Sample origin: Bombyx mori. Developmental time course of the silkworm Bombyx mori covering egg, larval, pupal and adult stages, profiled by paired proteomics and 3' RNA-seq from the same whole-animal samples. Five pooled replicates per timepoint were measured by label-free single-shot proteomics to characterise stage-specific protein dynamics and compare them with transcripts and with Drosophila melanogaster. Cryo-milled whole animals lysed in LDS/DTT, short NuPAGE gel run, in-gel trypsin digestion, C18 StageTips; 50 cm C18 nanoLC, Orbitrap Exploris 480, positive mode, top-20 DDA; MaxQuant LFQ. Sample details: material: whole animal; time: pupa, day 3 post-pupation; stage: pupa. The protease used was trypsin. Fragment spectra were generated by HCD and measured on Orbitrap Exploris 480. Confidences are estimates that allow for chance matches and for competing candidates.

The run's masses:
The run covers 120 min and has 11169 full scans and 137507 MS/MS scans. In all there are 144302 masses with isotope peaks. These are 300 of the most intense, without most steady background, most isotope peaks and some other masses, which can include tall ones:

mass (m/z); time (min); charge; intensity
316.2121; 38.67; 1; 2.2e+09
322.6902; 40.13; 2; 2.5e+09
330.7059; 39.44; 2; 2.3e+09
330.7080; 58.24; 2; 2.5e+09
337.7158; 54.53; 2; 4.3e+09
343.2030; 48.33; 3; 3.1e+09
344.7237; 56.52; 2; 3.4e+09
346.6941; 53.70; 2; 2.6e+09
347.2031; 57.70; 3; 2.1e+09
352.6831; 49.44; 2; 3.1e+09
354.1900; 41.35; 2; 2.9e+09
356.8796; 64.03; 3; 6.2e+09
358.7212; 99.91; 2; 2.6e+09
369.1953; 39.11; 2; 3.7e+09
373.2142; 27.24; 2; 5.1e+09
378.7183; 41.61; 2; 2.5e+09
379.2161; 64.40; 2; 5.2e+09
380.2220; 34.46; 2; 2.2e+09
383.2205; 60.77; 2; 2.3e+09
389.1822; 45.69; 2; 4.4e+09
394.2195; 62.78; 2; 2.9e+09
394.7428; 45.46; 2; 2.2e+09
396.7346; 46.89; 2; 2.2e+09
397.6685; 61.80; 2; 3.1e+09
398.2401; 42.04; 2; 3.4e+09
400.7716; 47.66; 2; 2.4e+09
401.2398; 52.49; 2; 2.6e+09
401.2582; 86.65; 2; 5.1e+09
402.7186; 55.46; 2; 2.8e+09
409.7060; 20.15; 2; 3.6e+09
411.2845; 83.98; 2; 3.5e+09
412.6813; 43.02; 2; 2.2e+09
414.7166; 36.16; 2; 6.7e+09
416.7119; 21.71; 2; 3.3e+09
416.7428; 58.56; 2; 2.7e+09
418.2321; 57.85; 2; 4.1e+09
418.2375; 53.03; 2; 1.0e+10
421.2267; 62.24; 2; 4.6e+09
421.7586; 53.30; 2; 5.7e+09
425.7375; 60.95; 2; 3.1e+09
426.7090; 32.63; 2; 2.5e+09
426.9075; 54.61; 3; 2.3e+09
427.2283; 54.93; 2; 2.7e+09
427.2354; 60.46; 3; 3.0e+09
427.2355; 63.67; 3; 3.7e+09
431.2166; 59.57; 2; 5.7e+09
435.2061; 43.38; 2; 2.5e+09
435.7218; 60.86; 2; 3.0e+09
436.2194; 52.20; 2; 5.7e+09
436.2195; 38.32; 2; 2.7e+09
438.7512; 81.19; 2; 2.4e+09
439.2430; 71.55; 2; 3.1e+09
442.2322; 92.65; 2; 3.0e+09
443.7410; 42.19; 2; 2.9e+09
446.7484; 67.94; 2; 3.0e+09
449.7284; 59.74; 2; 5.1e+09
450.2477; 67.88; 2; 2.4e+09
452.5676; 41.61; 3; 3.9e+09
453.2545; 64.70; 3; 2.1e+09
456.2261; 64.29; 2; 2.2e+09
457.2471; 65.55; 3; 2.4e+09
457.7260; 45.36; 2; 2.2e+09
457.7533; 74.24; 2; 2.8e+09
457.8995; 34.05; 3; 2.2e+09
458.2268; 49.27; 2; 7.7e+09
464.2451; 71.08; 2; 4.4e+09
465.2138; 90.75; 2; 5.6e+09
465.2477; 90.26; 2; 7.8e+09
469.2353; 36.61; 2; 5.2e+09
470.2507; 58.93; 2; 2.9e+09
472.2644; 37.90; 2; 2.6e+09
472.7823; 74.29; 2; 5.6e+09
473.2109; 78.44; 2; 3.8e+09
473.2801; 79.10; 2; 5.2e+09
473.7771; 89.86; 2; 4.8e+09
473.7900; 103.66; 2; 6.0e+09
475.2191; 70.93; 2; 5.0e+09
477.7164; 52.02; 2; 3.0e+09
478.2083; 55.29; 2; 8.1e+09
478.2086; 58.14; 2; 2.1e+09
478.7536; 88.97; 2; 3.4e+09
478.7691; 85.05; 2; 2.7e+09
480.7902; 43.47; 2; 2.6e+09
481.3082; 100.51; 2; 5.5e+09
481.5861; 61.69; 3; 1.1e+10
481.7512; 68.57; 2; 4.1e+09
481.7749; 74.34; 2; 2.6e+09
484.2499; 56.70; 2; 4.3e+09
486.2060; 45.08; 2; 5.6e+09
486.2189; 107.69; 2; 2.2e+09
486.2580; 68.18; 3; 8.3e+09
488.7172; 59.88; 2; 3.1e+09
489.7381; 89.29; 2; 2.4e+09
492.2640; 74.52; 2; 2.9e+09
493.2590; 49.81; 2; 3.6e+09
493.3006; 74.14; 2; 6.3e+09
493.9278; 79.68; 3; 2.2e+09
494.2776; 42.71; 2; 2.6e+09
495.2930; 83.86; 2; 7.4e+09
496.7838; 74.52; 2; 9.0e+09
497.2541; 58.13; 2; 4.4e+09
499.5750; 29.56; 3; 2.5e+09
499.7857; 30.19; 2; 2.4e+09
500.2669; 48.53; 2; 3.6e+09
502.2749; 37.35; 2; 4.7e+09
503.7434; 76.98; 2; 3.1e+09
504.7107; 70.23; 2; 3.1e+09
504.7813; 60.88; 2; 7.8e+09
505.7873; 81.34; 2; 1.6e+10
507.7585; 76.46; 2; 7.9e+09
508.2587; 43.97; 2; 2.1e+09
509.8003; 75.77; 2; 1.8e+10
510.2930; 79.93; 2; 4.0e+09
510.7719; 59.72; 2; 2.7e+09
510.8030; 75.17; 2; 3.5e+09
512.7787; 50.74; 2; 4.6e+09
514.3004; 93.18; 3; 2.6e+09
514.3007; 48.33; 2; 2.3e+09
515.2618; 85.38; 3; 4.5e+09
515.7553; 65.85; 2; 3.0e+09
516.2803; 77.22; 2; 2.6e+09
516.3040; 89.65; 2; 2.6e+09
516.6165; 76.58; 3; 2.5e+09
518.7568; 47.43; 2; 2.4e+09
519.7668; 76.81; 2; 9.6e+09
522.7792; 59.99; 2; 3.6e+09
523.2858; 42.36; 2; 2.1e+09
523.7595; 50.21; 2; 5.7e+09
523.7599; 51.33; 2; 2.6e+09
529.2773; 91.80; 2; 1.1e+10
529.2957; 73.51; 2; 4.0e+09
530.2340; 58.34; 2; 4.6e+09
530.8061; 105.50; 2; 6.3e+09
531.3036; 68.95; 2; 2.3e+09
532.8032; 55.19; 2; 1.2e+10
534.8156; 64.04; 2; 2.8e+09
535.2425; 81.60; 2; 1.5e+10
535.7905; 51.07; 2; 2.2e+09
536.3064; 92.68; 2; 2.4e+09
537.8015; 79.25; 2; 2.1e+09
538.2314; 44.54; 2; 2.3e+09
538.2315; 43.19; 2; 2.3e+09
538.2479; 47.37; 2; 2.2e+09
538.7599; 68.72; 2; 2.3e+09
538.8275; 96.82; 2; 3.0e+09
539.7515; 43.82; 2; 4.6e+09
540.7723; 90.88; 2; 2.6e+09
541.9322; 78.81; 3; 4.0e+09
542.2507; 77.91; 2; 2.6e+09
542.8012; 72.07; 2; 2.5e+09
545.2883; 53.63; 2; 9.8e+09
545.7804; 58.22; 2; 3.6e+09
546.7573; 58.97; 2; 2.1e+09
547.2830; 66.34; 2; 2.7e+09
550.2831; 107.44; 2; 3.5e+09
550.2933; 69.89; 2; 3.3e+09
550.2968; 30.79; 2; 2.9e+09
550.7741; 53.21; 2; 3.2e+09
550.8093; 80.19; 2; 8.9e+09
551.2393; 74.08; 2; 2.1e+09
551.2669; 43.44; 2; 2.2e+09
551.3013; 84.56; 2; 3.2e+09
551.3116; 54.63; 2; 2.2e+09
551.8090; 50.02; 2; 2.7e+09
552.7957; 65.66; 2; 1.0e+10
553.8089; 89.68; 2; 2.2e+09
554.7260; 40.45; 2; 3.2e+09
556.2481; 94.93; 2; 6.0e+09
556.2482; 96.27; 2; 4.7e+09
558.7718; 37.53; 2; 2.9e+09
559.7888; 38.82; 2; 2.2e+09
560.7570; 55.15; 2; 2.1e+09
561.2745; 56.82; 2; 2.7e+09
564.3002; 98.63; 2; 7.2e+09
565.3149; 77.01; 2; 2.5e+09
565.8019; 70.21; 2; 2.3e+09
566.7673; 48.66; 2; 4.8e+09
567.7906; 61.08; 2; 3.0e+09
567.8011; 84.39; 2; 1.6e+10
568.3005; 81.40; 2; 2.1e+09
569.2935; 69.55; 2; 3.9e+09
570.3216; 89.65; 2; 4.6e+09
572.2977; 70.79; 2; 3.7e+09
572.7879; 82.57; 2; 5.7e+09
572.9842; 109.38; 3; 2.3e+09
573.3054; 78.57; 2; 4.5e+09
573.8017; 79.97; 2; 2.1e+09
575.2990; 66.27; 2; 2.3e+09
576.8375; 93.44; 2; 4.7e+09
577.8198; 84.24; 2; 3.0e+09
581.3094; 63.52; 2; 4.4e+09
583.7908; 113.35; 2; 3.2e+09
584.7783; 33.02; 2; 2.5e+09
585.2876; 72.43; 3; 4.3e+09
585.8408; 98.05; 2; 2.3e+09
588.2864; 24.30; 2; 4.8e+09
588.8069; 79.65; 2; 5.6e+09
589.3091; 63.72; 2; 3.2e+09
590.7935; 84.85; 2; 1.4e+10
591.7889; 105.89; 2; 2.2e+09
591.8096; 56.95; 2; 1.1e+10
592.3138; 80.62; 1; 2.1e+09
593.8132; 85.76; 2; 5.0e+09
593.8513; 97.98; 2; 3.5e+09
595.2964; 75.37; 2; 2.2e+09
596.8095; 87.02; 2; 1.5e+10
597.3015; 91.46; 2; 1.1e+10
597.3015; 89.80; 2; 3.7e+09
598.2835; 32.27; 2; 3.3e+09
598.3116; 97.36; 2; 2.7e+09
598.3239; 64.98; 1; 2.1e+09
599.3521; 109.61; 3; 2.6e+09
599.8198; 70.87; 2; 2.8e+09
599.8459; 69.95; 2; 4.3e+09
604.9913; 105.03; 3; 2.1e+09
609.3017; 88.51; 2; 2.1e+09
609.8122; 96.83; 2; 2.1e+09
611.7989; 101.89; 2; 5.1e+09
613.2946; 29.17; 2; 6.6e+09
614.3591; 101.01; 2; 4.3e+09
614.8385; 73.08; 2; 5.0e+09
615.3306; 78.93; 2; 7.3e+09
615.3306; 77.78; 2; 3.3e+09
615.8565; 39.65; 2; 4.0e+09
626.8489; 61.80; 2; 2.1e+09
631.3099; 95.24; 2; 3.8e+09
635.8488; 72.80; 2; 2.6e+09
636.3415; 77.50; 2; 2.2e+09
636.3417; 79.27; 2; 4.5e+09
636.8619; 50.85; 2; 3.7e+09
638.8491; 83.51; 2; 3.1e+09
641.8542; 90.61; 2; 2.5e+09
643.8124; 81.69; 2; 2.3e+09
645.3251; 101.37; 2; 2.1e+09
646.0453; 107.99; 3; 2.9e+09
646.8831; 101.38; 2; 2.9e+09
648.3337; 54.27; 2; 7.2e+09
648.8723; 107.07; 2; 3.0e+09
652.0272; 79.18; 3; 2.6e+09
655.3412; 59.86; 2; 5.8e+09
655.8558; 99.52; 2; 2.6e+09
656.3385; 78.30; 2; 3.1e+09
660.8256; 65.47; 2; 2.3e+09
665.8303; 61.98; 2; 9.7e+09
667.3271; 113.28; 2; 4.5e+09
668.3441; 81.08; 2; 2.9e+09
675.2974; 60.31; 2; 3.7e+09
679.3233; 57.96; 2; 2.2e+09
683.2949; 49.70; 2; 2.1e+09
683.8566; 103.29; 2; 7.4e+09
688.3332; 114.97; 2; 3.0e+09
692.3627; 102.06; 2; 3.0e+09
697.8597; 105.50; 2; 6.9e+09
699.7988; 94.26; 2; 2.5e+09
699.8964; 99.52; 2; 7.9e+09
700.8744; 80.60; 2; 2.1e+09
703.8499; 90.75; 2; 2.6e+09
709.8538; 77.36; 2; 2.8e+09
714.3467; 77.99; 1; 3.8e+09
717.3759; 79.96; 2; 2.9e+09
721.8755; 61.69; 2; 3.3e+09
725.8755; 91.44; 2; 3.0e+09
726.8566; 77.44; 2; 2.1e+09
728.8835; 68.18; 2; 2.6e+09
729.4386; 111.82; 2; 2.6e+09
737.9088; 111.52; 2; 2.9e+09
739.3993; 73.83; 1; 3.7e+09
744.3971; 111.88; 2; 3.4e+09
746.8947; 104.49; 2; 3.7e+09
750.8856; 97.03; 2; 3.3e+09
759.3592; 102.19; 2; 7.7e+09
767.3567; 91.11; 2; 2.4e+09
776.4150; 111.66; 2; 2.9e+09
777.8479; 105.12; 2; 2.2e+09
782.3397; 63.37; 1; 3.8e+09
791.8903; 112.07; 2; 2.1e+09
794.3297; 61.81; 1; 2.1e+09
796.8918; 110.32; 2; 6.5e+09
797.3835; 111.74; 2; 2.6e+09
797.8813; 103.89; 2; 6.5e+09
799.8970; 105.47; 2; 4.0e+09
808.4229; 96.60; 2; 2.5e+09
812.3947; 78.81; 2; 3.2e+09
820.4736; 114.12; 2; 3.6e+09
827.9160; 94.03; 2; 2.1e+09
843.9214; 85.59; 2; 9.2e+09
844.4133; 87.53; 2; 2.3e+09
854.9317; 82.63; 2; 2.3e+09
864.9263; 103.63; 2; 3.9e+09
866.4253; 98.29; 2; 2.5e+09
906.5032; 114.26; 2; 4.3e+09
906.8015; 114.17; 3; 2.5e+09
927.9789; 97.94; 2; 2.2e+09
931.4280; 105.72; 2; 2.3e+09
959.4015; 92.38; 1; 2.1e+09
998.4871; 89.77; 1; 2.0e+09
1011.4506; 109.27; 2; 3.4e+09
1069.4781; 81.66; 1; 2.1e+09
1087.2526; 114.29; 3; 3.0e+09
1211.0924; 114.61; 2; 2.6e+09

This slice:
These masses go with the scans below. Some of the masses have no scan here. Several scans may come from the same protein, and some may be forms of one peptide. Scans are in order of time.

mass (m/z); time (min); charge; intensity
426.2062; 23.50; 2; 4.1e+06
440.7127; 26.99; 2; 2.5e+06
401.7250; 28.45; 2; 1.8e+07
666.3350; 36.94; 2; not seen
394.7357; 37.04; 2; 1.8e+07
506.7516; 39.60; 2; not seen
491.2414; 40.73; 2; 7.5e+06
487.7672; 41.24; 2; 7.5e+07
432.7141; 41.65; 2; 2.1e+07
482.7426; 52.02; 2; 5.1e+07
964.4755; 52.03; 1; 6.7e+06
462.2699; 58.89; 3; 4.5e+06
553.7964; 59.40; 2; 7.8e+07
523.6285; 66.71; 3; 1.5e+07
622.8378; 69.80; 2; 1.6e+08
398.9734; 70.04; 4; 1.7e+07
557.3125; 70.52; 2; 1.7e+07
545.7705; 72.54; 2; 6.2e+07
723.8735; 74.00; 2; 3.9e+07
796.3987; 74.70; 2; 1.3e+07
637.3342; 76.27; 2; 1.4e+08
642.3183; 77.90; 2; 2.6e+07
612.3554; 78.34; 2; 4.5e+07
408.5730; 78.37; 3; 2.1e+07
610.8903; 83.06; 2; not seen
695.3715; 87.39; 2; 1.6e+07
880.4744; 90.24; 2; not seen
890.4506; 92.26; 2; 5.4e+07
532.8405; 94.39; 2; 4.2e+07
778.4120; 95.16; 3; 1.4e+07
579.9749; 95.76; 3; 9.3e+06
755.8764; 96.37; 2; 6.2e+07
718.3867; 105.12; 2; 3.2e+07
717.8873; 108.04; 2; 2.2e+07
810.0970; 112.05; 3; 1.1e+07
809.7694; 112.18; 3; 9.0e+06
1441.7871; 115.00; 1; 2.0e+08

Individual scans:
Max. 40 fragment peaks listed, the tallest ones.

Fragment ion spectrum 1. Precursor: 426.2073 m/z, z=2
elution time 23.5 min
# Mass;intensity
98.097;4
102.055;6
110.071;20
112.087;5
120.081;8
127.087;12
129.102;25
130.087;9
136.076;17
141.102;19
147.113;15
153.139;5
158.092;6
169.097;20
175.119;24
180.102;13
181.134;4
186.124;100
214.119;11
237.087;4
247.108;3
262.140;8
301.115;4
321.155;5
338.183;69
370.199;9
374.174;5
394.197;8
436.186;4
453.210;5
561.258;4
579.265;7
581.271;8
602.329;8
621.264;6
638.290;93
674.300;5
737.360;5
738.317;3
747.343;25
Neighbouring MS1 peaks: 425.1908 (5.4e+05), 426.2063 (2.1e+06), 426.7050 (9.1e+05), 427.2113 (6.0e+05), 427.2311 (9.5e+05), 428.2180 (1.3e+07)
Assignments: y(1) (175.119), y(2) (338.183), y(3) (453.210), y(4) (581.271), y(5) (638.290), y(6) (737.360), b(2) (214.119), y(1)-NH3 (158.092), y(2)-NH3 (321.155), y(3)-NH3 (436.186), y(5)-NH3 (621.264), a(2) (186.124), int GQD (301.115), immonium R-NH3 (112.087), immonium Y (136.076)
Likeliest peptide: NVGQDYR (fairly confident)

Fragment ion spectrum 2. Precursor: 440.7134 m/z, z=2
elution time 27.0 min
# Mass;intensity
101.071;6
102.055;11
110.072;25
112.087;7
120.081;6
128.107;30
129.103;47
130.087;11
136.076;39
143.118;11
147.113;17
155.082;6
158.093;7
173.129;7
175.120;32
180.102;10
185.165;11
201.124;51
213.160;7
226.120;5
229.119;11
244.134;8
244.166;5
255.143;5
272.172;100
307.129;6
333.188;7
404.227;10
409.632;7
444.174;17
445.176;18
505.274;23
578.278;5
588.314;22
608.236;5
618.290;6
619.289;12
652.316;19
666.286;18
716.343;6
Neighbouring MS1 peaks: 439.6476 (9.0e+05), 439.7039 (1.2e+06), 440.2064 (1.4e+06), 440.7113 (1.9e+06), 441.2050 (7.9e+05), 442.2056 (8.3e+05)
Assignments: y(1) (175.120), y(3) (333.188), y(4) (404.227), y(5) (505.274), y(6) (652.316), b(2) (229.119), y(1)-NH3 (158.093), y(5)-H2O²⁺ (244.134), y(6)-CH4SO (588.314), a(2) (201.124), immonium R-NH3 (112.087)
Likeliest peptide: DIM(ox)TATGR (confident)

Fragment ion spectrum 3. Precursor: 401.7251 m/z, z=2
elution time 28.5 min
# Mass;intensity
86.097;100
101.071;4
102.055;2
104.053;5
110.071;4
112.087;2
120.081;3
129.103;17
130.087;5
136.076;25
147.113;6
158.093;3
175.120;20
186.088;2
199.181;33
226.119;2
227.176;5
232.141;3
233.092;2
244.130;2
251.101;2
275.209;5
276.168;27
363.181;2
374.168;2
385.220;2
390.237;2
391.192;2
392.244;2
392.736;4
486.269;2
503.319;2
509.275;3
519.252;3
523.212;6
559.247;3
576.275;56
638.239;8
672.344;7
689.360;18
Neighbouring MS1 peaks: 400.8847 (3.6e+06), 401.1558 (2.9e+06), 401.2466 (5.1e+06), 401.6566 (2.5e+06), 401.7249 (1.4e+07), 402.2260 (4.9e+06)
Assignments: y(1) (175.120), y(2) (276.168), y(3) (391.192), y(4) (519.252), y(5) (576.275), y(6) (689.360), b(2) (227.176), y(1)-NH3 (158.093), y(3)-NH3 (374.168), y(5)-NH3 (559.247), b(5)-H2O (509.275), a(2) (199.181), int GQ (186.088), immonium L/I (86.097), immonium Q (101.071), immonium R-NH3 (112.087)
Likeliest peptide: IIGQDTR (confident)

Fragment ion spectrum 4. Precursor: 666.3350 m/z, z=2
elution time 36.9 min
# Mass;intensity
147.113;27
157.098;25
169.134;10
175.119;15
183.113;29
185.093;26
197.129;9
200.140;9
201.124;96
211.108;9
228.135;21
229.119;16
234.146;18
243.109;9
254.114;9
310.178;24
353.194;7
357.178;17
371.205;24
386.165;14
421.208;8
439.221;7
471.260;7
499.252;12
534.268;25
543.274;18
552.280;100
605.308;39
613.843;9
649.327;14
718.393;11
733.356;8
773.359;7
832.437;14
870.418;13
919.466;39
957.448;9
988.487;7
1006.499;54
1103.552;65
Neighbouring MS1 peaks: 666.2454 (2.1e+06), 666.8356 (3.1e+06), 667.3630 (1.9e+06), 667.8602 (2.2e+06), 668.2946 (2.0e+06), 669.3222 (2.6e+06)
Assignments: y(1) (147.113), y(2) (234.146), y(3) (371.205), y(4) (534.268), y(5) (605.308), y(6) (718.393), y(7) (832.437), y(8) (919.466), y(9) (1006.499), y(10) (1103.552), y(10)²⁺ (552.280), b(2) (229.119), y(3)-H2O (353.194), y(9)-H2O (988.487), y(10)-H2O²⁺ (543.274), b(2)-H2O (211.108), a(2) (201.124), int PS-CO (157.098), int VP-CO (169.134), int PS (185.093), int VP (197.129), int NI-CO (200.140), int NI (228.135), int PSSN (386.165), int PSSNI (499.252)
Likeliest peptide: EVPSSNIAYHSK (confident)

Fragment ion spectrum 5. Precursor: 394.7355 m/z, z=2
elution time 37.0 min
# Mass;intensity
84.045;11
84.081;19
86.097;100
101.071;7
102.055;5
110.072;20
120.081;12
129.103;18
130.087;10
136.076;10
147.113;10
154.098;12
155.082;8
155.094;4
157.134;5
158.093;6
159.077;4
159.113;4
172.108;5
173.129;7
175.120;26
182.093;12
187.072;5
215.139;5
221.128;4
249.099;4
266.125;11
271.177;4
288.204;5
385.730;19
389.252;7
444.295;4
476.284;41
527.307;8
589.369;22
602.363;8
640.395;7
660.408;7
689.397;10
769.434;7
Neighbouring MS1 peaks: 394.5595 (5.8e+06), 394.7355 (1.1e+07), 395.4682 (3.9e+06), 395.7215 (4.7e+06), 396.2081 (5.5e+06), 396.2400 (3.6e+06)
Assignments: y(1) (175.120), y(2) (288.204), y(3) (389.252), y(4) (476.284), y(5) (589.369), y(6) (660.408), y(1)-NH3 (158.093), y(2)-NH3 (271.177), b(2)-H2O (182.093), a(1) (101.071), a(2) (172.108), precursor-H2O²⁺ (385.730), int TL (215.139), immonium Q-NH3 (84.045), immonium L/I (86.097)
Likeliest peptide: QAISTLR (confident)

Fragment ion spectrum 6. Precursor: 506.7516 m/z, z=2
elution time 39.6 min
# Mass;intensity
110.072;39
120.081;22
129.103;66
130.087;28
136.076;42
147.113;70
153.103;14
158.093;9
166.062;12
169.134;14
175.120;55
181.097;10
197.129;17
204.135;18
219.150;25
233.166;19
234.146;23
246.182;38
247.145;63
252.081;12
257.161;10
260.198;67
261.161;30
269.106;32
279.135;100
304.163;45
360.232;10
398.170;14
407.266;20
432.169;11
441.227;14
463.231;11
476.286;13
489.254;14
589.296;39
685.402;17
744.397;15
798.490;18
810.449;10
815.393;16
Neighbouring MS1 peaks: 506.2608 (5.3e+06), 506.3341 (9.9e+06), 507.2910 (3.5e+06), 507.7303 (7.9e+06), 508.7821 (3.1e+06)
Assignments: y(1) (147.113), y(2) (234.146), y(6) (744.397), y(7)²⁺ (441.227), b(2) (269.106), b(3) (432.169), y(1)-H2O (129.103), y(1)-NH3 (130.087), int YYA (398.170), immonium H (110.072), immonium Y (136.076)
Likeliest peptide: MHYYAISK (confident)

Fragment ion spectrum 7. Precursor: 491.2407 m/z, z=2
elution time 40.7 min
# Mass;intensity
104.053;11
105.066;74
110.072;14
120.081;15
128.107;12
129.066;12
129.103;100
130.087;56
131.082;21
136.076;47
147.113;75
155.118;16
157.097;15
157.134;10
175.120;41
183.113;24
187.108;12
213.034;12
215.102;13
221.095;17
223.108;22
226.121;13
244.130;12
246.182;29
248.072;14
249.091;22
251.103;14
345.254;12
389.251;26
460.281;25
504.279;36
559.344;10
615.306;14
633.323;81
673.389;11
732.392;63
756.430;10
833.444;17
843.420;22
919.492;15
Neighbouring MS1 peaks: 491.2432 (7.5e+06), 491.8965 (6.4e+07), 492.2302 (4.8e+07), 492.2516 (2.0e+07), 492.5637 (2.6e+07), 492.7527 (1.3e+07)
Assignments: y(1) (175.120), y(3) (389.251), y(4) (504.279), y(5) (633.323), y(6) (732.392), y(7) (833.444), b(2) (249.091), y(4)-NH3²⁺ (244.130), y(5)-H2O (615.306), a(2) (221.095), immonium M (104.053)
Likeliest peptide: M(ox)TVEDTLR selected as M+1 (confident)

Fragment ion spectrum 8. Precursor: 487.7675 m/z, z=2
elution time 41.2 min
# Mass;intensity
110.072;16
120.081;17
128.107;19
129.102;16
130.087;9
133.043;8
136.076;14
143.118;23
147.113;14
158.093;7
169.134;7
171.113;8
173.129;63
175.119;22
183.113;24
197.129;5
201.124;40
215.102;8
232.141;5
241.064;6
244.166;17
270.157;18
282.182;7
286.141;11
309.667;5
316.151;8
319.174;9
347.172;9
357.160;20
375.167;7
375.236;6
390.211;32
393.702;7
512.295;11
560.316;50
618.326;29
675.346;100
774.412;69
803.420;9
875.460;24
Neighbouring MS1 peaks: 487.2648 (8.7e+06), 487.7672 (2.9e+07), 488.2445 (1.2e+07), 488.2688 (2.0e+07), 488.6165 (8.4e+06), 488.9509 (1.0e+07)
Assignments: y(1) (175.119), y(2) (232.141), y(3) (319.174), y(4) (390.211), y(6) (560.316), y(7) (675.346), y(8) (774.412), y(9) (875.460), b(2) (201.124), y(1)-NH3 (158.093), b(2)-H2O (183.113), b(3)-H2O (282.182), a(2) (173.129), int AV-CO (143.118), int AV (171.113), int VD (215.102), int VDA (286.141), int TVD (316.151)
Likeliest peptide: VTVDAVASGR (confident)

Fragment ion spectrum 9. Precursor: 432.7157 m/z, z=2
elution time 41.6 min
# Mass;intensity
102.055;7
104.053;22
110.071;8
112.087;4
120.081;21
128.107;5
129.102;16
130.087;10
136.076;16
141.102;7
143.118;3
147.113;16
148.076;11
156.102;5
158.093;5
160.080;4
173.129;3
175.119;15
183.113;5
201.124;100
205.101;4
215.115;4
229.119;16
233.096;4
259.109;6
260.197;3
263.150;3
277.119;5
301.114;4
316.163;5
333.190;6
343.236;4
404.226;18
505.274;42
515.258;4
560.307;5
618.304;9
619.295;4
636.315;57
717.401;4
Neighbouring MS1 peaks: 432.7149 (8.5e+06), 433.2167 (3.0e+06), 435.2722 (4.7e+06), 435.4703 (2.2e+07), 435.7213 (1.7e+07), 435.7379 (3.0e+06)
Compared with scan 2, the neutral mass is about 16.00 Da lighter. The peaks in common include that scan's b(2), y(1), y(3), y(4) and y(5). Shifted by that mass: that scan's y(6) to 636.315.
Assignments: y(1) (175.119), y(3) (333.190), y(4) (404.226), y(5) (505.274), y(6) (636.315), b(2) (229.119), y(1)-NH3 (158.093), y(2)-NH3 (215.115), y(3)-NH3 (316.163), y(6)-H2O (618.304), a(2) (201.124), int MT-CO (205.101), int MT (233.096), immonium M (104.053), immonium R-NH3 (112.087)
Likeliest peptide: DIMTATGR (confident)

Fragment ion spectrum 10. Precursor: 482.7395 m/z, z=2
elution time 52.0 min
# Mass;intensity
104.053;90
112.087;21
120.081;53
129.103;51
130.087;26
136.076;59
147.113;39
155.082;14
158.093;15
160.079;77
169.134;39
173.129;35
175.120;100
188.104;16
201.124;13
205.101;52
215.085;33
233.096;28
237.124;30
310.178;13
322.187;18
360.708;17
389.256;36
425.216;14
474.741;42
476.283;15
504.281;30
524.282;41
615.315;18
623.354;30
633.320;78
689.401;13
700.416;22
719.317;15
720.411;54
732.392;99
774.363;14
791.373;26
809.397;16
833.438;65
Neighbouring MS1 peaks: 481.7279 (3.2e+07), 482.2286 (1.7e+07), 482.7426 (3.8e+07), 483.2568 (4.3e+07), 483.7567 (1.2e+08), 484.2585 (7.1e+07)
Assignments: y(1) (175.120), y(3) (389.256), y(4) (504.281), y(5) (633.320), y(6) (732.392), y(7) (833.438), b(2) (233.096), y(1)-NH3 (158.093), y(5)-H2O (615.315), b(2)-H2O (215.085), a(2) (205.101), int TV-CO (173.129), int TV (201.124), immonium M (104.053), immonium R-NH3 (112.087)
Likeliest peptide: MTVEDTLR (fairly confident)

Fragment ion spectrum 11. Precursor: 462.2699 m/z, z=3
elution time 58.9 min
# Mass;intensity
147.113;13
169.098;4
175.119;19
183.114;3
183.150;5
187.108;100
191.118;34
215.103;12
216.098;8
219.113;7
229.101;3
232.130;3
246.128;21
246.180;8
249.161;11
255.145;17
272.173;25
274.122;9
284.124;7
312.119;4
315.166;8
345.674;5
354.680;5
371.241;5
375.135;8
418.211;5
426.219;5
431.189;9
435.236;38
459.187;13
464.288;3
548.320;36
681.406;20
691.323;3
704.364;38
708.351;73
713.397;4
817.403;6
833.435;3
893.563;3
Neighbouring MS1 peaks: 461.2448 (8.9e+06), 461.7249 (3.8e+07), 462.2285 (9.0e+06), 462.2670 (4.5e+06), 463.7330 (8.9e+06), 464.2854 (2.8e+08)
Assignments: y(1) (175.119), y(2) (272.173), y(4)²⁺ (249.161), y(6) (681.406), y(8) (893.563), y(2)-NH3 (255.145), b(10)-H2O²⁺ (548.320), int SQV (315.166)
Likeliest peptide: YLSQVIPSPKPR (fairly confident)

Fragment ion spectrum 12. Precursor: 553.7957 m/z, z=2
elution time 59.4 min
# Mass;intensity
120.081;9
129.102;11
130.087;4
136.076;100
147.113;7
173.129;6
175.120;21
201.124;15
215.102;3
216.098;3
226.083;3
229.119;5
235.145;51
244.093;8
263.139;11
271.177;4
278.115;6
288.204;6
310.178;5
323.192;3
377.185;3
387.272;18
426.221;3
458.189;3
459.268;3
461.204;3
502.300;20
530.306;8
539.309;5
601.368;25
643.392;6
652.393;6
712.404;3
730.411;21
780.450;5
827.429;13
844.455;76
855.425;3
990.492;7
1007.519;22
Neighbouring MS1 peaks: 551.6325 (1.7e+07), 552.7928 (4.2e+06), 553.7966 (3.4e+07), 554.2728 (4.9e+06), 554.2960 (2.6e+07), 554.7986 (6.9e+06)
Assignments: y(1) (175.120), y(2) (288.204), y(3) (387.272), y(4) (502.300), y(5) (601.368), y(6) (730.411), y(7) (844.455), y(8) (1007.519), b(2) (263.139), b(3) (377.185), y(2)-NH3 (271.177), y(6)-H2O (712.404), y(7)-NH3 (827.429), y(8)-NH3 (990.492), a(2) (235.145), int EV-CO (201.124), int VD (215.102), int NE-CO (216.098), int NE-H2O (226.083), int EV (229.119), int NE (244.093), int YN (278.115), int NEVD (458.189), immonium Y (136.076)
Likeliest peptide: VYNEVDVIR (confident)

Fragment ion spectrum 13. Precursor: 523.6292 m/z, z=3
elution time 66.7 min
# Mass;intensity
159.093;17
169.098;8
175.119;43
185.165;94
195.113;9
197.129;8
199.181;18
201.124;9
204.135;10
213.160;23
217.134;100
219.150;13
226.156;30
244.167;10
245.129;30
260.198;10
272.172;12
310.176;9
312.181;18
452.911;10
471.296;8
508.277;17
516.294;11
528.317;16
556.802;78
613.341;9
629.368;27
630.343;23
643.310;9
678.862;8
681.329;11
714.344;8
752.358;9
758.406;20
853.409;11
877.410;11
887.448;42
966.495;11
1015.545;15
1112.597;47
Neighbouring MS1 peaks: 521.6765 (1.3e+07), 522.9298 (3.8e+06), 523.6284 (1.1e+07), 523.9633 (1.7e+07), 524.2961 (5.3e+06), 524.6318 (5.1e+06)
Assignments: y(2) (260.198), y(4) (471.296), y(5) (528.317), y(6) (629.368), y(7) (758.406), y(8) (887.448), y(9) (1015.545), y(9)²⁺ (508.277), y(10) (1112.597), y(10)²⁺ (556.802), y(11)²⁺ (630.343), y(12)²⁺ (678.862), y(12)³⁺ (452.911), b(2) (213.160), a(2) (185.165), int PF-CO (217.134), int PK (226.156), int PF (245.129)
Likeliest peptide: VLPFPKEETGPNIK (confident)

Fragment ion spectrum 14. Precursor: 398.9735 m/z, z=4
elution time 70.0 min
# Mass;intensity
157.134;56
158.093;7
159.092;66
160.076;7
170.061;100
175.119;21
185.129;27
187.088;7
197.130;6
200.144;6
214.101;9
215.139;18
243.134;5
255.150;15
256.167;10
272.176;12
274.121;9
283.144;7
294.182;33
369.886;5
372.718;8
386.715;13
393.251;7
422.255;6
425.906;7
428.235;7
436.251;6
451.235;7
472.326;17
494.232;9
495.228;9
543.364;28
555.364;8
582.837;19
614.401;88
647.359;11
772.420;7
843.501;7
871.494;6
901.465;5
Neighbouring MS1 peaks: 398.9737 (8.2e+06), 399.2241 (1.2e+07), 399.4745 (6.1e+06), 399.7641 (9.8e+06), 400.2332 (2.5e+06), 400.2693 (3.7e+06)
Assignments: y(2) (294.182), y(3) (393.251), y(3)²⁺ (197.130), y(9)³⁺ (369.886), y(10)²⁺ (582.837), y(11)²⁺ (647.359), a(2) (272.176), immonium W (159.092)
Likeliest peptide: WLEGPLRPNHVFK (fairly confident)

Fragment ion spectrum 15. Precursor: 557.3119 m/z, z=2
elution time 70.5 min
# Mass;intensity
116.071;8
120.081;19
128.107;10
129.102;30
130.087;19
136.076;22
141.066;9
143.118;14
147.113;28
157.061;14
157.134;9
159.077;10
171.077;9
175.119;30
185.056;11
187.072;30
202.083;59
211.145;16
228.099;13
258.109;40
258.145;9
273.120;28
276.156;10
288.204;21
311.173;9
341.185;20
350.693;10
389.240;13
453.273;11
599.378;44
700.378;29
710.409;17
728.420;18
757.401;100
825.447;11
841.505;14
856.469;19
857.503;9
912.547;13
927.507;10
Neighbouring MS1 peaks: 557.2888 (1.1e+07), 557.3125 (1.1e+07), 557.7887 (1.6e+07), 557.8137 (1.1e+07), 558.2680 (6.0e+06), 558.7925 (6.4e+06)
Assignments: y(1) (147.113), y(2) (276.156), y(3) (389.240), y(5) (599.378), y(6) (728.420), y(7) (841.505), y(8) (912.547), b(2) (202.083), b(3) (273.120), y(1)-H2O (129.102), y(1)-NH3 (130.087), y(2)-H2O (258.145), y(6)-H2O (710.409), b(2)-NH3 (185.056), int LEPL (453.273)
Likeliest peptide: SNALEPLIEK (confident)

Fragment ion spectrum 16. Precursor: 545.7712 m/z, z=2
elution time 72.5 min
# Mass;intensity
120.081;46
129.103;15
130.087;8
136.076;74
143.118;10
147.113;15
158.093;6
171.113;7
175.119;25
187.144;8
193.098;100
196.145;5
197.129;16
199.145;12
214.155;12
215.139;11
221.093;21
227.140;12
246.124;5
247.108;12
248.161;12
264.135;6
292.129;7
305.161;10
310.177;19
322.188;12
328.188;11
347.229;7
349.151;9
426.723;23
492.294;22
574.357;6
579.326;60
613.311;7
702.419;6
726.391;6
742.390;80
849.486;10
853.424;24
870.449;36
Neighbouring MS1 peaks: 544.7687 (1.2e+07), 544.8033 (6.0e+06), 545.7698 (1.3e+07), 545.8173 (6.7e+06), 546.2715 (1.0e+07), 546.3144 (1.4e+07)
Assignments: y(1) (175.119), y(2) (322.188), y(4) (492.294), y(5) (579.326), y(6) (742.390), y(7) (870.449), b(2) (221.093), b(3) (349.151), y(1)-NH3 (158.093), y(2)-NH3 (305.161), y(7)-NH3 (853.424), y(7)-H2O²⁺ (426.723), a(2) (193.098), int GL-CO (143.118), int GL (171.113), int YQ-CO (264.135), int YQ (292.129), immonium F (120.081), immonium Y (136.076)
Likeliest peptide: GYQYSGLFR (confident)
Likely interfering peptide: QLFQNIVTK, 2+, precursor 545.82. Ions: y(1) (147.113), y(2) (248.161), y(3) (347.229), y(5) (574.357), y(6) (702.419), y(7) (849.486)

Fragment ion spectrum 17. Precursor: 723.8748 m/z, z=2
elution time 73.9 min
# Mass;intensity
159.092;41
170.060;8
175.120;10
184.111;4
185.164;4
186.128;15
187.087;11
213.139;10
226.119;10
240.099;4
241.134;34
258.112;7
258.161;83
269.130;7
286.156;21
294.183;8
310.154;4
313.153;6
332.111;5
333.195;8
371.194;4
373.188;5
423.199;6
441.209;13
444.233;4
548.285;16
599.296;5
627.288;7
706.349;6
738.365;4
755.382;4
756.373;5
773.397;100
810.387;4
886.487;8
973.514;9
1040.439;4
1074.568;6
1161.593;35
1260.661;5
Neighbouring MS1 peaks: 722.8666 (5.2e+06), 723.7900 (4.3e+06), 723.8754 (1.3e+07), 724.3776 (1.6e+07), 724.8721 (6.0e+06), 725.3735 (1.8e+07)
Assignments: y(2) (333.195), y(4) (548.285), y(6) (773.397), y(7) (886.487), y(8) (973.514), y(9) (1074.568), y(10) (1161.593), y(11) (1260.661), b(2) (286.156), b(3) (373.188), y(6)-H2O (755.382), y(6)-NH3 (756.373), a(2) (258.161), int PQ (226.119), int PQS (313.153), int PQSQ (441.209), int PQSQW (627.288), immonium W (159.092)
Likeliest peptide: WVSTSIPQSQWK (confident)

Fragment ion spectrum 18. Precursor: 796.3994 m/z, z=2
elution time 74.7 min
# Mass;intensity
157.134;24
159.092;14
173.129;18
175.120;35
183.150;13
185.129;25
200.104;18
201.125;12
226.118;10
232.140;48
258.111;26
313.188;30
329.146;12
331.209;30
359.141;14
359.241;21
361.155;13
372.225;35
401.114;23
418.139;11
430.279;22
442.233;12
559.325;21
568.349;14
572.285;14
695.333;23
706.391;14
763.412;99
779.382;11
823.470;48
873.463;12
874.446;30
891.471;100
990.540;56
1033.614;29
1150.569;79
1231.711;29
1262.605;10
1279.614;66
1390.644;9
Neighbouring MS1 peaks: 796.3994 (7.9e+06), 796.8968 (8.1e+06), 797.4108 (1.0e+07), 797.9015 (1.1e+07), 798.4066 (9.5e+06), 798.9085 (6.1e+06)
Assignments: y(1) (175.120), y(2) (232.140), y(3) (331.209), y(4) (430.279), y(5) (559.325), y(6) (706.391), y(7) (763.412), y(8) (891.471), y(9) (990.540), y(10) (1150.569), y(11) (1279.614), b(2) (185.129), b(3) (313.188), b(4) (442.233), y(8)-H2O (873.463), y(8)-NH3 (874.446), y(12)-NH3 (1390.644), y(12)-H2O²⁺ (695.333), a(2) (157.134), int AQ (200.104), int QE (258.111), int AQE (329.146), int QEC(cam) (418.139)
Likeliest peptide: LAQEC(cam)VQGFEVVGR (confident)

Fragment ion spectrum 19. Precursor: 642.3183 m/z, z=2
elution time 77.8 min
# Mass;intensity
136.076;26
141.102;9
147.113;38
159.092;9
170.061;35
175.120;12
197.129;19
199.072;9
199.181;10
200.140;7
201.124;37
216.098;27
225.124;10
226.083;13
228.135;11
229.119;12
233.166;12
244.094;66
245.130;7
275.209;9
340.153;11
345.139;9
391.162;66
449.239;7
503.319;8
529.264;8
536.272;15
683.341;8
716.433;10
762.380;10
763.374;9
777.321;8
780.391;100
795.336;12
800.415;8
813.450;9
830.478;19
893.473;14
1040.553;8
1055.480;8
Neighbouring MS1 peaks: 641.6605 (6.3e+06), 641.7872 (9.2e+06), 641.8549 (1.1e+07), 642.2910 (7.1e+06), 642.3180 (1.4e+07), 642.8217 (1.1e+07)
Assignments: y(1) (147.113), y(4) (449.239), y(5) (536.272), y(6) (683.341), y(7) (780.391), y(8) (893.473), y(9) (1040.553), b(2) (244.094), b(3) (391.162), y(7)-H2O (762.380), y(7)-NH3 (763.374), b(2)-H2O (226.083), a(2) (216.098), int PF (245.130)
Likeliest peptide: NEFIPFSSNTK (confident)

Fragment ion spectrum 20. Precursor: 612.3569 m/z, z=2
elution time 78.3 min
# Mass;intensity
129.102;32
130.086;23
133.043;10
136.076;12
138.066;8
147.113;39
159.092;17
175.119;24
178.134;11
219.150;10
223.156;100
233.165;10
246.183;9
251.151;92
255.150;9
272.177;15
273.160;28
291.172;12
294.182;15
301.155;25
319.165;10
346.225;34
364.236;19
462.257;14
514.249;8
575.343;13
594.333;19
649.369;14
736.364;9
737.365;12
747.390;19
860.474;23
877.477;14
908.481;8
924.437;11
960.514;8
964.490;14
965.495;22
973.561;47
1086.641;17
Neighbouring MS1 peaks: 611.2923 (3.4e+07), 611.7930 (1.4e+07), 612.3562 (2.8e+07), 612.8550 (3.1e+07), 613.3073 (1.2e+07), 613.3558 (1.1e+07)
Assignments: y(1) (147.113), y(2) (246.183), y(4) (462.257), y(5) (575.343), y(7) (747.390), y(8) (860.474), y(9) (973.561), y(10) (1086.641), b(2) (251.151), b(3) (364.236), b(6) (649.369), b(8) (877.477), y(1)-H2O (129.102), y(1)-NH3 (130.086), b(3)-H2O (346.225), b(9)-H2O (960.514), a(2) (223.156)
Likeliest peptide: HLLLGDLDTVK (confident)

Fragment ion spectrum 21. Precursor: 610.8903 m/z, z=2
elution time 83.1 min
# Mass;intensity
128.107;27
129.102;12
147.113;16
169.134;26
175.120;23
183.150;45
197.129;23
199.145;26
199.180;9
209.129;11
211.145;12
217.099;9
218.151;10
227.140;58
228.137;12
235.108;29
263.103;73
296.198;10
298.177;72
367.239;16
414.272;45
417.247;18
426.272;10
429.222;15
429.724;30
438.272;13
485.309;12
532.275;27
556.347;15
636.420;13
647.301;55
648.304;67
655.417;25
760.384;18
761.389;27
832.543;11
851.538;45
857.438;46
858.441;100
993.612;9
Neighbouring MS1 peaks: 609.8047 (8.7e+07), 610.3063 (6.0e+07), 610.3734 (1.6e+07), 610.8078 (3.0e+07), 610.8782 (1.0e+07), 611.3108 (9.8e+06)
Assignments: y(1) (147.113), b(3) (367.239), b(6) (636.420), b(8) (832.543), y(1)-H2O (129.102)
Likeliest peptide: RLPLGVPVLEK (fairly confident)

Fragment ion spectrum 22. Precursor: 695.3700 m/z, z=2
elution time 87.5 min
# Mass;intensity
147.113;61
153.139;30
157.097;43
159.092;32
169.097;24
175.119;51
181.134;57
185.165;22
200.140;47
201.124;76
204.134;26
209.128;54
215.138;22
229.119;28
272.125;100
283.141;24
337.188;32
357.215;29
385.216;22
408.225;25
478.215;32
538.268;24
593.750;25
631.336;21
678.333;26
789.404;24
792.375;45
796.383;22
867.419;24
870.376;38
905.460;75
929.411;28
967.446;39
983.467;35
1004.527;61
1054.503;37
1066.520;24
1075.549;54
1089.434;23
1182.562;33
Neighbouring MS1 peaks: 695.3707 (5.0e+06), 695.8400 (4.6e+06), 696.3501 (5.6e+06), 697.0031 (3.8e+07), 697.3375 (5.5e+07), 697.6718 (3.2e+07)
Assignments: y(1) (147.113), y(4) (478.215), y(6) (678.333), y(7) (792.375), y(8) (905.460), y(9) (1004.527), b(2) (157.097), b(3) (272.125)
Likeliest peptide: GVDIVLNSLSDEK selected as M+1 (confident)

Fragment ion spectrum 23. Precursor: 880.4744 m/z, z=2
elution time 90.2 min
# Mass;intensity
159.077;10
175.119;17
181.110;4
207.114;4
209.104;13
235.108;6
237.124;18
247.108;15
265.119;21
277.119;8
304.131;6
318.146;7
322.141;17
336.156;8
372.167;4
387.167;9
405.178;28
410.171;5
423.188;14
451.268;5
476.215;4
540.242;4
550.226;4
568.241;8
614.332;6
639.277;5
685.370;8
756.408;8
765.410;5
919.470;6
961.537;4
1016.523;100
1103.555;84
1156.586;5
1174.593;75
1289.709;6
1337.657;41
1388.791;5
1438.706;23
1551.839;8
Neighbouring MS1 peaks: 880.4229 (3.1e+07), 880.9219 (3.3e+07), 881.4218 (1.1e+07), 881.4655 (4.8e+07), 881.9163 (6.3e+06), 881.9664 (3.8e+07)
Assignments: y(1) (175.119), y(9) (961.537), y(12) (1289.709), y(13) (1388.791), y(14) (1551.839), b(2) (209.104), b(3) (372.167), a(2) (181.110)
Likeliest peptide: HAYVNTITIGDLSSLR (fairly confident)

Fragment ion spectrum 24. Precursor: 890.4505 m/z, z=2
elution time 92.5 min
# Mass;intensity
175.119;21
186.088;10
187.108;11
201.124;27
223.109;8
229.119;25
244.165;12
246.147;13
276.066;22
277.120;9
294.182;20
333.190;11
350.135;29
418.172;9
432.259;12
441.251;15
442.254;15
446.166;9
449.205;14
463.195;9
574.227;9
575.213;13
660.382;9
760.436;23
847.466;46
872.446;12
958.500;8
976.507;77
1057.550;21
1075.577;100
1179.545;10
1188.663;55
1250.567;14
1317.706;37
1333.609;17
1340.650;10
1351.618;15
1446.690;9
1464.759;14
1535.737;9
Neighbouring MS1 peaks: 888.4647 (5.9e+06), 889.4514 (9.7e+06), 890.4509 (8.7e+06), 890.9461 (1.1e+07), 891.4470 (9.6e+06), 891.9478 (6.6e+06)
Assignments: y(1) (175.119), y(3) (333.190), y(4) (432.259), y(8) (760.436), y(9) (847.466), y(10) (976.507), y(11) (1075.577), y(12) (1188.663), y(13) (1317.706), y(14) (1464.759), b(5) (463.195), y(10)-H2O (958.500), b(5)-NH3 (446.166), b(6)-H2O (574.227), b(6)-NH3 (575.213), int SI (201.124), int VE (229.119), int FE (277.120)
Likeliest peptide: GSGNFEIVESGASIVTGR (confident)

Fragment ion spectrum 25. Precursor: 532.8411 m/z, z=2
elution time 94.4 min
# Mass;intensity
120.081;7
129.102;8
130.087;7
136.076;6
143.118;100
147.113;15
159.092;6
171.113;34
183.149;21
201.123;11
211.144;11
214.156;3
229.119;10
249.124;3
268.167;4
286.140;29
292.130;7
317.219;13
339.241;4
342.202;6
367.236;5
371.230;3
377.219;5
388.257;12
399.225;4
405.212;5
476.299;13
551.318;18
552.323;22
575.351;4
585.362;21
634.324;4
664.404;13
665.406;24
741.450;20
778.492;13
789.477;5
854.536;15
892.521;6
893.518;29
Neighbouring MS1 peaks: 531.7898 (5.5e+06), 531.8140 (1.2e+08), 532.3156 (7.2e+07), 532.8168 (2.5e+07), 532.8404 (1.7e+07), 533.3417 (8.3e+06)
Assignments: y(1) (147.113), y(5) (585.362), y(7) (741.450), y(7)²⁺ (371.230), y(8) (854.536), y(9)²⁺ (476.299), b(2) (211.144), y(1)-H2O (129.102), y(1)-NH3 (130.087), a(2) (183.149), int PLG (268.167), int VLE (342.202), int PLGV (367.236)
Likeliest peptide: LPLGVPVLEK (fairly confident)
Likely interfering peptide: GLDLIYAGIK, 2+, precursor 531.81. Ions: b(2) (171.113), b(3) (286.140), y(3) (317.219), y(4) (388.257), b(4) (399.225), y(5) (551.318), y(6) (664.404)

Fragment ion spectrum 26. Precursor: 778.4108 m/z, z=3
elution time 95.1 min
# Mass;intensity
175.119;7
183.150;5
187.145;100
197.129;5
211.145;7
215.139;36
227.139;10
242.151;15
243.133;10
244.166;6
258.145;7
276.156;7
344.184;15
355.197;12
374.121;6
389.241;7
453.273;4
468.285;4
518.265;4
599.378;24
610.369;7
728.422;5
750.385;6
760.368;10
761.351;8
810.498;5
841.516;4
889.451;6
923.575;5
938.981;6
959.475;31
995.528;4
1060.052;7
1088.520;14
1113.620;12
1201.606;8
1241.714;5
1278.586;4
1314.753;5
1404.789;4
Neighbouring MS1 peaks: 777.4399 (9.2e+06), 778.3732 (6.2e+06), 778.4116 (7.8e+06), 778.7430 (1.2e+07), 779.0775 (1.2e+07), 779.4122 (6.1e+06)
Relative to scan 15, this peptide measures about 1219.60 Da heavier. Shared peaks include that scan's y(2), y(3), y(5) and y(6).
Assignments: y(2) (276.156), y(3) (389.241), y(5) (599.378), y(6) (728.422), y(10) (1113.620), y(11) (1241.714), y(12) (1404.789), y(15)²⁺ (889.451), y(16)²⁺ (938.981), y(17)²⁺ (995.528), y(18)²⁺ (1060.052), b(2) (215.139), b(3) (344.184), y(2)-H2O (258.145), b(2)-H2O (197.129), a(2) (187.145), int PL-CO (183.150), int PL (211.145), int IE (243.133), int DEE (374.121), int LEPL (453.273)
Likeliest peptide: TIELVDEEYKSNALEPLIEK (confident)

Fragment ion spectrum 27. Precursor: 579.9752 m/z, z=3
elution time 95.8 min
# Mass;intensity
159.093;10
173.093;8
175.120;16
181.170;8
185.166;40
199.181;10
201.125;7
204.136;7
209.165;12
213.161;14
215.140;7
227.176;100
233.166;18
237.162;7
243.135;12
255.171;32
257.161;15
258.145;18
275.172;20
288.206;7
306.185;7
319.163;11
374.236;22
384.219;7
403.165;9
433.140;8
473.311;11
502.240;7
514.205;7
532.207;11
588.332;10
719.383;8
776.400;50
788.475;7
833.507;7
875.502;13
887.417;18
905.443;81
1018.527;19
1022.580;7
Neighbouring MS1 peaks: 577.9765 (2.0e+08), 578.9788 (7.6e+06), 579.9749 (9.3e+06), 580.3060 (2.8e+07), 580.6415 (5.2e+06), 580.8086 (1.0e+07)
Assignments: y(7) (875.502), y(8) (1022.580), b(2) (213.161), a(2) (185.166), immonium W (159.093)
Likeliest peptide: IVTADDTFAW(ox)IDKVK (doubtful)

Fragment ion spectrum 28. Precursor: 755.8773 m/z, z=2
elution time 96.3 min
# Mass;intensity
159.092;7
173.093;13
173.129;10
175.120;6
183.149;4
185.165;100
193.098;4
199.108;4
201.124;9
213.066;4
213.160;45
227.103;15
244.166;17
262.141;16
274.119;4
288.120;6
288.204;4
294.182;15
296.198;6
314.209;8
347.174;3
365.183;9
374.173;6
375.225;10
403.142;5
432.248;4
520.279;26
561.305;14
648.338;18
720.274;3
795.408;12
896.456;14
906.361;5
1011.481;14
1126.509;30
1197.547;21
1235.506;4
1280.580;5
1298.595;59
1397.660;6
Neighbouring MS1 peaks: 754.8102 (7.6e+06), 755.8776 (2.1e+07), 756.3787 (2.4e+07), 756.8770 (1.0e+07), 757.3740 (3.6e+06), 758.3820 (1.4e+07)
Assignments: y(2) (262.141), y(3) (375.225), y(5) (648.338), y(6) (795.408), y(7) (896.456), y(8) (1011.481), y(9) (1126.509), y(10) (1197.547), y(11) (1298.595), y(12) (1397.660), b(2) (213.160), b(3) (314.209), y(11)-H2O (1280.580), b(3)-H2O (296.198), a(2) (185.165), int TA (173.093), int VT-CO (173.129), int VT (201.124), int AW(ox) (274.119), int TAD (288.120), immonium W (159.092)
Likeliest peptide: IVTADDTFAW(ox)IDK (doubtful)

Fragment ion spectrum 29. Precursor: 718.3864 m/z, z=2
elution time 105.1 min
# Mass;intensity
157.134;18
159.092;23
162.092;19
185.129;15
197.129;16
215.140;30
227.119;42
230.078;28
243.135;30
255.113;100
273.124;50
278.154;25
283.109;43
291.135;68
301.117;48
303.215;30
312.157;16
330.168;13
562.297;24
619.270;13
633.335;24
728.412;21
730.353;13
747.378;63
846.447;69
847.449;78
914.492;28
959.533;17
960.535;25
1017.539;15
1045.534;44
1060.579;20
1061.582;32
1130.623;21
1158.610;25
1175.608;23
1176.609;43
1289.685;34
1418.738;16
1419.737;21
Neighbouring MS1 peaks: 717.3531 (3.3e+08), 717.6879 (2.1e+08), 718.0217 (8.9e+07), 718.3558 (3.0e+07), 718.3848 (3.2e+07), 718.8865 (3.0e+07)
Assignments: -
Likeliest peptide: unknown

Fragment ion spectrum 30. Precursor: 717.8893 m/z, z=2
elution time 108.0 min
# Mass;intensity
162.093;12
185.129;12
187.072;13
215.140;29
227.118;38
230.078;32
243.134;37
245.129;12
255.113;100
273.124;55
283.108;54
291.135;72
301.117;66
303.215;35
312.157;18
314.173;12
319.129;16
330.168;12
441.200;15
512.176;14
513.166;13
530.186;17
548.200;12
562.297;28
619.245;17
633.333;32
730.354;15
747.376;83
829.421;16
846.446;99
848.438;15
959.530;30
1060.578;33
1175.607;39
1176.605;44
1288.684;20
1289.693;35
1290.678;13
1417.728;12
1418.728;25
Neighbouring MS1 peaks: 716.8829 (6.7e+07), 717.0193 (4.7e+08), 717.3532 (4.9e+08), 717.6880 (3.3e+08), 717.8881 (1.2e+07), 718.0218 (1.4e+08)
Assignments: y(10)²⁺ (562.297), b(7)-NH3 (747.376)
Likeliest peptide: RGPAEPRPAPTER selected as M+1 (doubtful)

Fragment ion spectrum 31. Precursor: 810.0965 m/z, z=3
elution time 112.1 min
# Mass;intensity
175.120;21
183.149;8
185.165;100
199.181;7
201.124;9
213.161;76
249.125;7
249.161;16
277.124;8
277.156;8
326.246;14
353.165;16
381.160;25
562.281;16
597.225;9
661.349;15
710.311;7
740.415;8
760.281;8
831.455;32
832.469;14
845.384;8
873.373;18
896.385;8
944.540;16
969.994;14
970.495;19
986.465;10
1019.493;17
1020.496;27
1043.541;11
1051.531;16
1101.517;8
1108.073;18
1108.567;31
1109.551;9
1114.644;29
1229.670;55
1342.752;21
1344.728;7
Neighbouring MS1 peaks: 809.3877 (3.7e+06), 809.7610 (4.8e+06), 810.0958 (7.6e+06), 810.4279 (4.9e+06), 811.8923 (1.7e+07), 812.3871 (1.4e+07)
Assignments: y(1) (175.120), y(4) (562.281), y(5) (661.349), y(7) (831.455), y(8) (944.540), y(10) (1114.644), y(11) (1229.670), y(12) (1342.752), y(13)²⁺ (740.415), y(17)²⁺ (969.994), y(18)²⁺ (1051.531), y(19)²⁺ (1108.073), b(2) (213.161), b(3) (326.246), a(2) (185.165), int LY-CO (249.161), int LY (277.156), y(17)²⁺ isotope (970.495), y(19)²⁺ isotope (1108.567)
Likeliest peptide: IVLYSQDEHIN(deam)GLLGLVNC(cam)LR selected as M+1 (fairly confident)

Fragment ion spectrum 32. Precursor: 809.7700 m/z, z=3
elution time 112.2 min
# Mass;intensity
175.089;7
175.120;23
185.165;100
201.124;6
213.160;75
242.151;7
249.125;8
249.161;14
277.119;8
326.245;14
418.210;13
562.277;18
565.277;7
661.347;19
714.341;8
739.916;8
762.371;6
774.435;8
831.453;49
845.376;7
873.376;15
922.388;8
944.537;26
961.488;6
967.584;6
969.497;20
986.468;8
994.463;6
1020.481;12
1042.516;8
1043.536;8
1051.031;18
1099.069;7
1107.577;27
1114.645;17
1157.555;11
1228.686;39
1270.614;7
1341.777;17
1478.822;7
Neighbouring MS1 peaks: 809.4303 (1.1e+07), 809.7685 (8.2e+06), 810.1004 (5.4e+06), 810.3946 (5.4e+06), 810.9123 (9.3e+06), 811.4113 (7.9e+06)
Assignments: y(1) (175.120), y(4) (562.277), y(5) (661.347), y(6) (774.435), y(7) (831.453), y(8) (944.537), y(10) (1114.645), y(11) (1228.686), y(12) (1341.777), y(13) (1478.822), y(13)²⁺ (739.916), y(17)²⁺ (969.497), y(18)²⁺ (1051.031), y(19)²⁺ (1107.577), b(2) (213.160), b(3) (326.245), y(18)-NH3²⁺ (1042.516), y(19)-NH3²⁺ (1099.069), a(2) (185.165)
Likeliest peptide: IVLYSQDEHINGLLGLVNC(cam)LR selected as M+1 (confident)

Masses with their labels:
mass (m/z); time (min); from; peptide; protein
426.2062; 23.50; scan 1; NVGQDYR; Fatty acid synthase (O01678)
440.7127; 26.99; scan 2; DIM(ox)TATGR; Fatty acid synthase (O01678)
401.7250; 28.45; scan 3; IIGQDTR; Fatty acid synthase (O01678)
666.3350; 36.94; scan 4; EVPSSNIAYHSK; Fatty acid synthase (O01678)
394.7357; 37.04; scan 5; QAISTLR; Fatty acid synthase (O01678)
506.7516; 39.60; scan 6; MHYYAISK; Fatty acid synthase (O01678)
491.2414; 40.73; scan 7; M(ox)TVEDTLR selected as M+1; Fatty acid synthase (O01678)
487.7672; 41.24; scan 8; VTVDAVASGR; Fatty acid synthase (O01678)
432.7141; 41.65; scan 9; DIMTATGR; Fatty acid synthase (O01678)
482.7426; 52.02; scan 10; MTVEDTLR; Fatty acid synthase (O01678)
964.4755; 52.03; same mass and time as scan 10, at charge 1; MTVEDTLR; Fatty acid synthase (O01678)
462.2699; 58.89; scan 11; YLSQVIPSPKPR; Fatty acid synthase (O01678)
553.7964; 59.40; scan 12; VYNEVDVIR; Fatty acid synthase (O01678)
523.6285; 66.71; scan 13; VLPFPKEETGPNIK; Fatty acid synthase (O01678)
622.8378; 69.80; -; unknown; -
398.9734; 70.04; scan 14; WLEGPLRPNHVFK; Fatty acid synthase (O01678)
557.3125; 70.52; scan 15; SNALEPLIEK; Fatty acid synthase (O01678)
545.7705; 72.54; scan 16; GYQYSGLFR; Fatty acid synthase (O01678)
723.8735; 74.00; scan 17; WVSTSIPQSQWK; Fatty acid synthase (O01678)
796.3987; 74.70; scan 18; LAQEC(cam)VQGFEVVGR; Fatty acid synthase (O01678)
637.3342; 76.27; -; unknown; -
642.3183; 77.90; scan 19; NEFIPFSSNTK; Fatty acid synthase (O01678)
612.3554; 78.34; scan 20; HLLLGDLDTVK; Fatty acid synthase (O01678)
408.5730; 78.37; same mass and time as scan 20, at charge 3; HLLLGDLDTVK; Fatty acid synthase (O01678)
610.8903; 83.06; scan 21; RLPLGVPVLEK; Fatty acid synthase (O01678)
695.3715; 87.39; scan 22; GVDIVLNSLSDEK selected as M+1; Fatty acid synthase (O01678)
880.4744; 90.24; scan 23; HAYVNTITIGDLSSLR; Fatty acid synthase (O01678)
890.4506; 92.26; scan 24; GSGNFEIVESGASIVTGR; Fatty acid synthase (O01678)
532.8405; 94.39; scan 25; LPLGVPVLEK; Fatty acid synthase (O01678)
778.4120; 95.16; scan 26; TIELVDEEYKSNALEPLIEK; Fatty acid synthase (O01678)
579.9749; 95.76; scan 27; IVTADDTFAW(ox)IDKVK (only a guess); Fatty acid synthase (O01678), if the peptide is right
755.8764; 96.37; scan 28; IVTADDTFAW(ox)IDK (only a guess); Fatty acid synthase (O01678), if the peptide is right
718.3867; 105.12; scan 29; unknown; -
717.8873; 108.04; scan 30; RGPAEPRPAPTER selected as M+1 (only a guess); Eukaryotic translation initiation factor 3 subunit A (A0A8R2APM8), if the peptide is right
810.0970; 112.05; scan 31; IVLYSQDEHIN(deam)GLLGLVNC(cam)LR selected as M+1; Fatty acid synthase (O01678)
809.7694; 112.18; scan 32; IVLYSQDEHINGLLGLVNC(cam)LR selected as M+1; Fatty acid synthase (O01678)
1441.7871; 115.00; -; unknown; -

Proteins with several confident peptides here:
- Scans 1, 2, 3, 4, 5, 6, 7, 8, 9, 10, 11, 12, 13, 14, 15, 16, 17, 18, 19, 20, 21, 22, 23, 24, 25, 26, 31 and 32: 25 peptides of Fatty acid synthase (O01678). These scans cover residues 702-713, 725-736, 740-751, 965-982, 988-1008, 1023-1031, 1063-1069, 1086-1093, 1107-1115, 1132-1161, 1178-1197, 1256-1262, 1337-1357, 1408-1418, 1421-1449, 1467-1498 and 1632-1644 of its 2422 residues. Scans 27 and 28 may belong here too.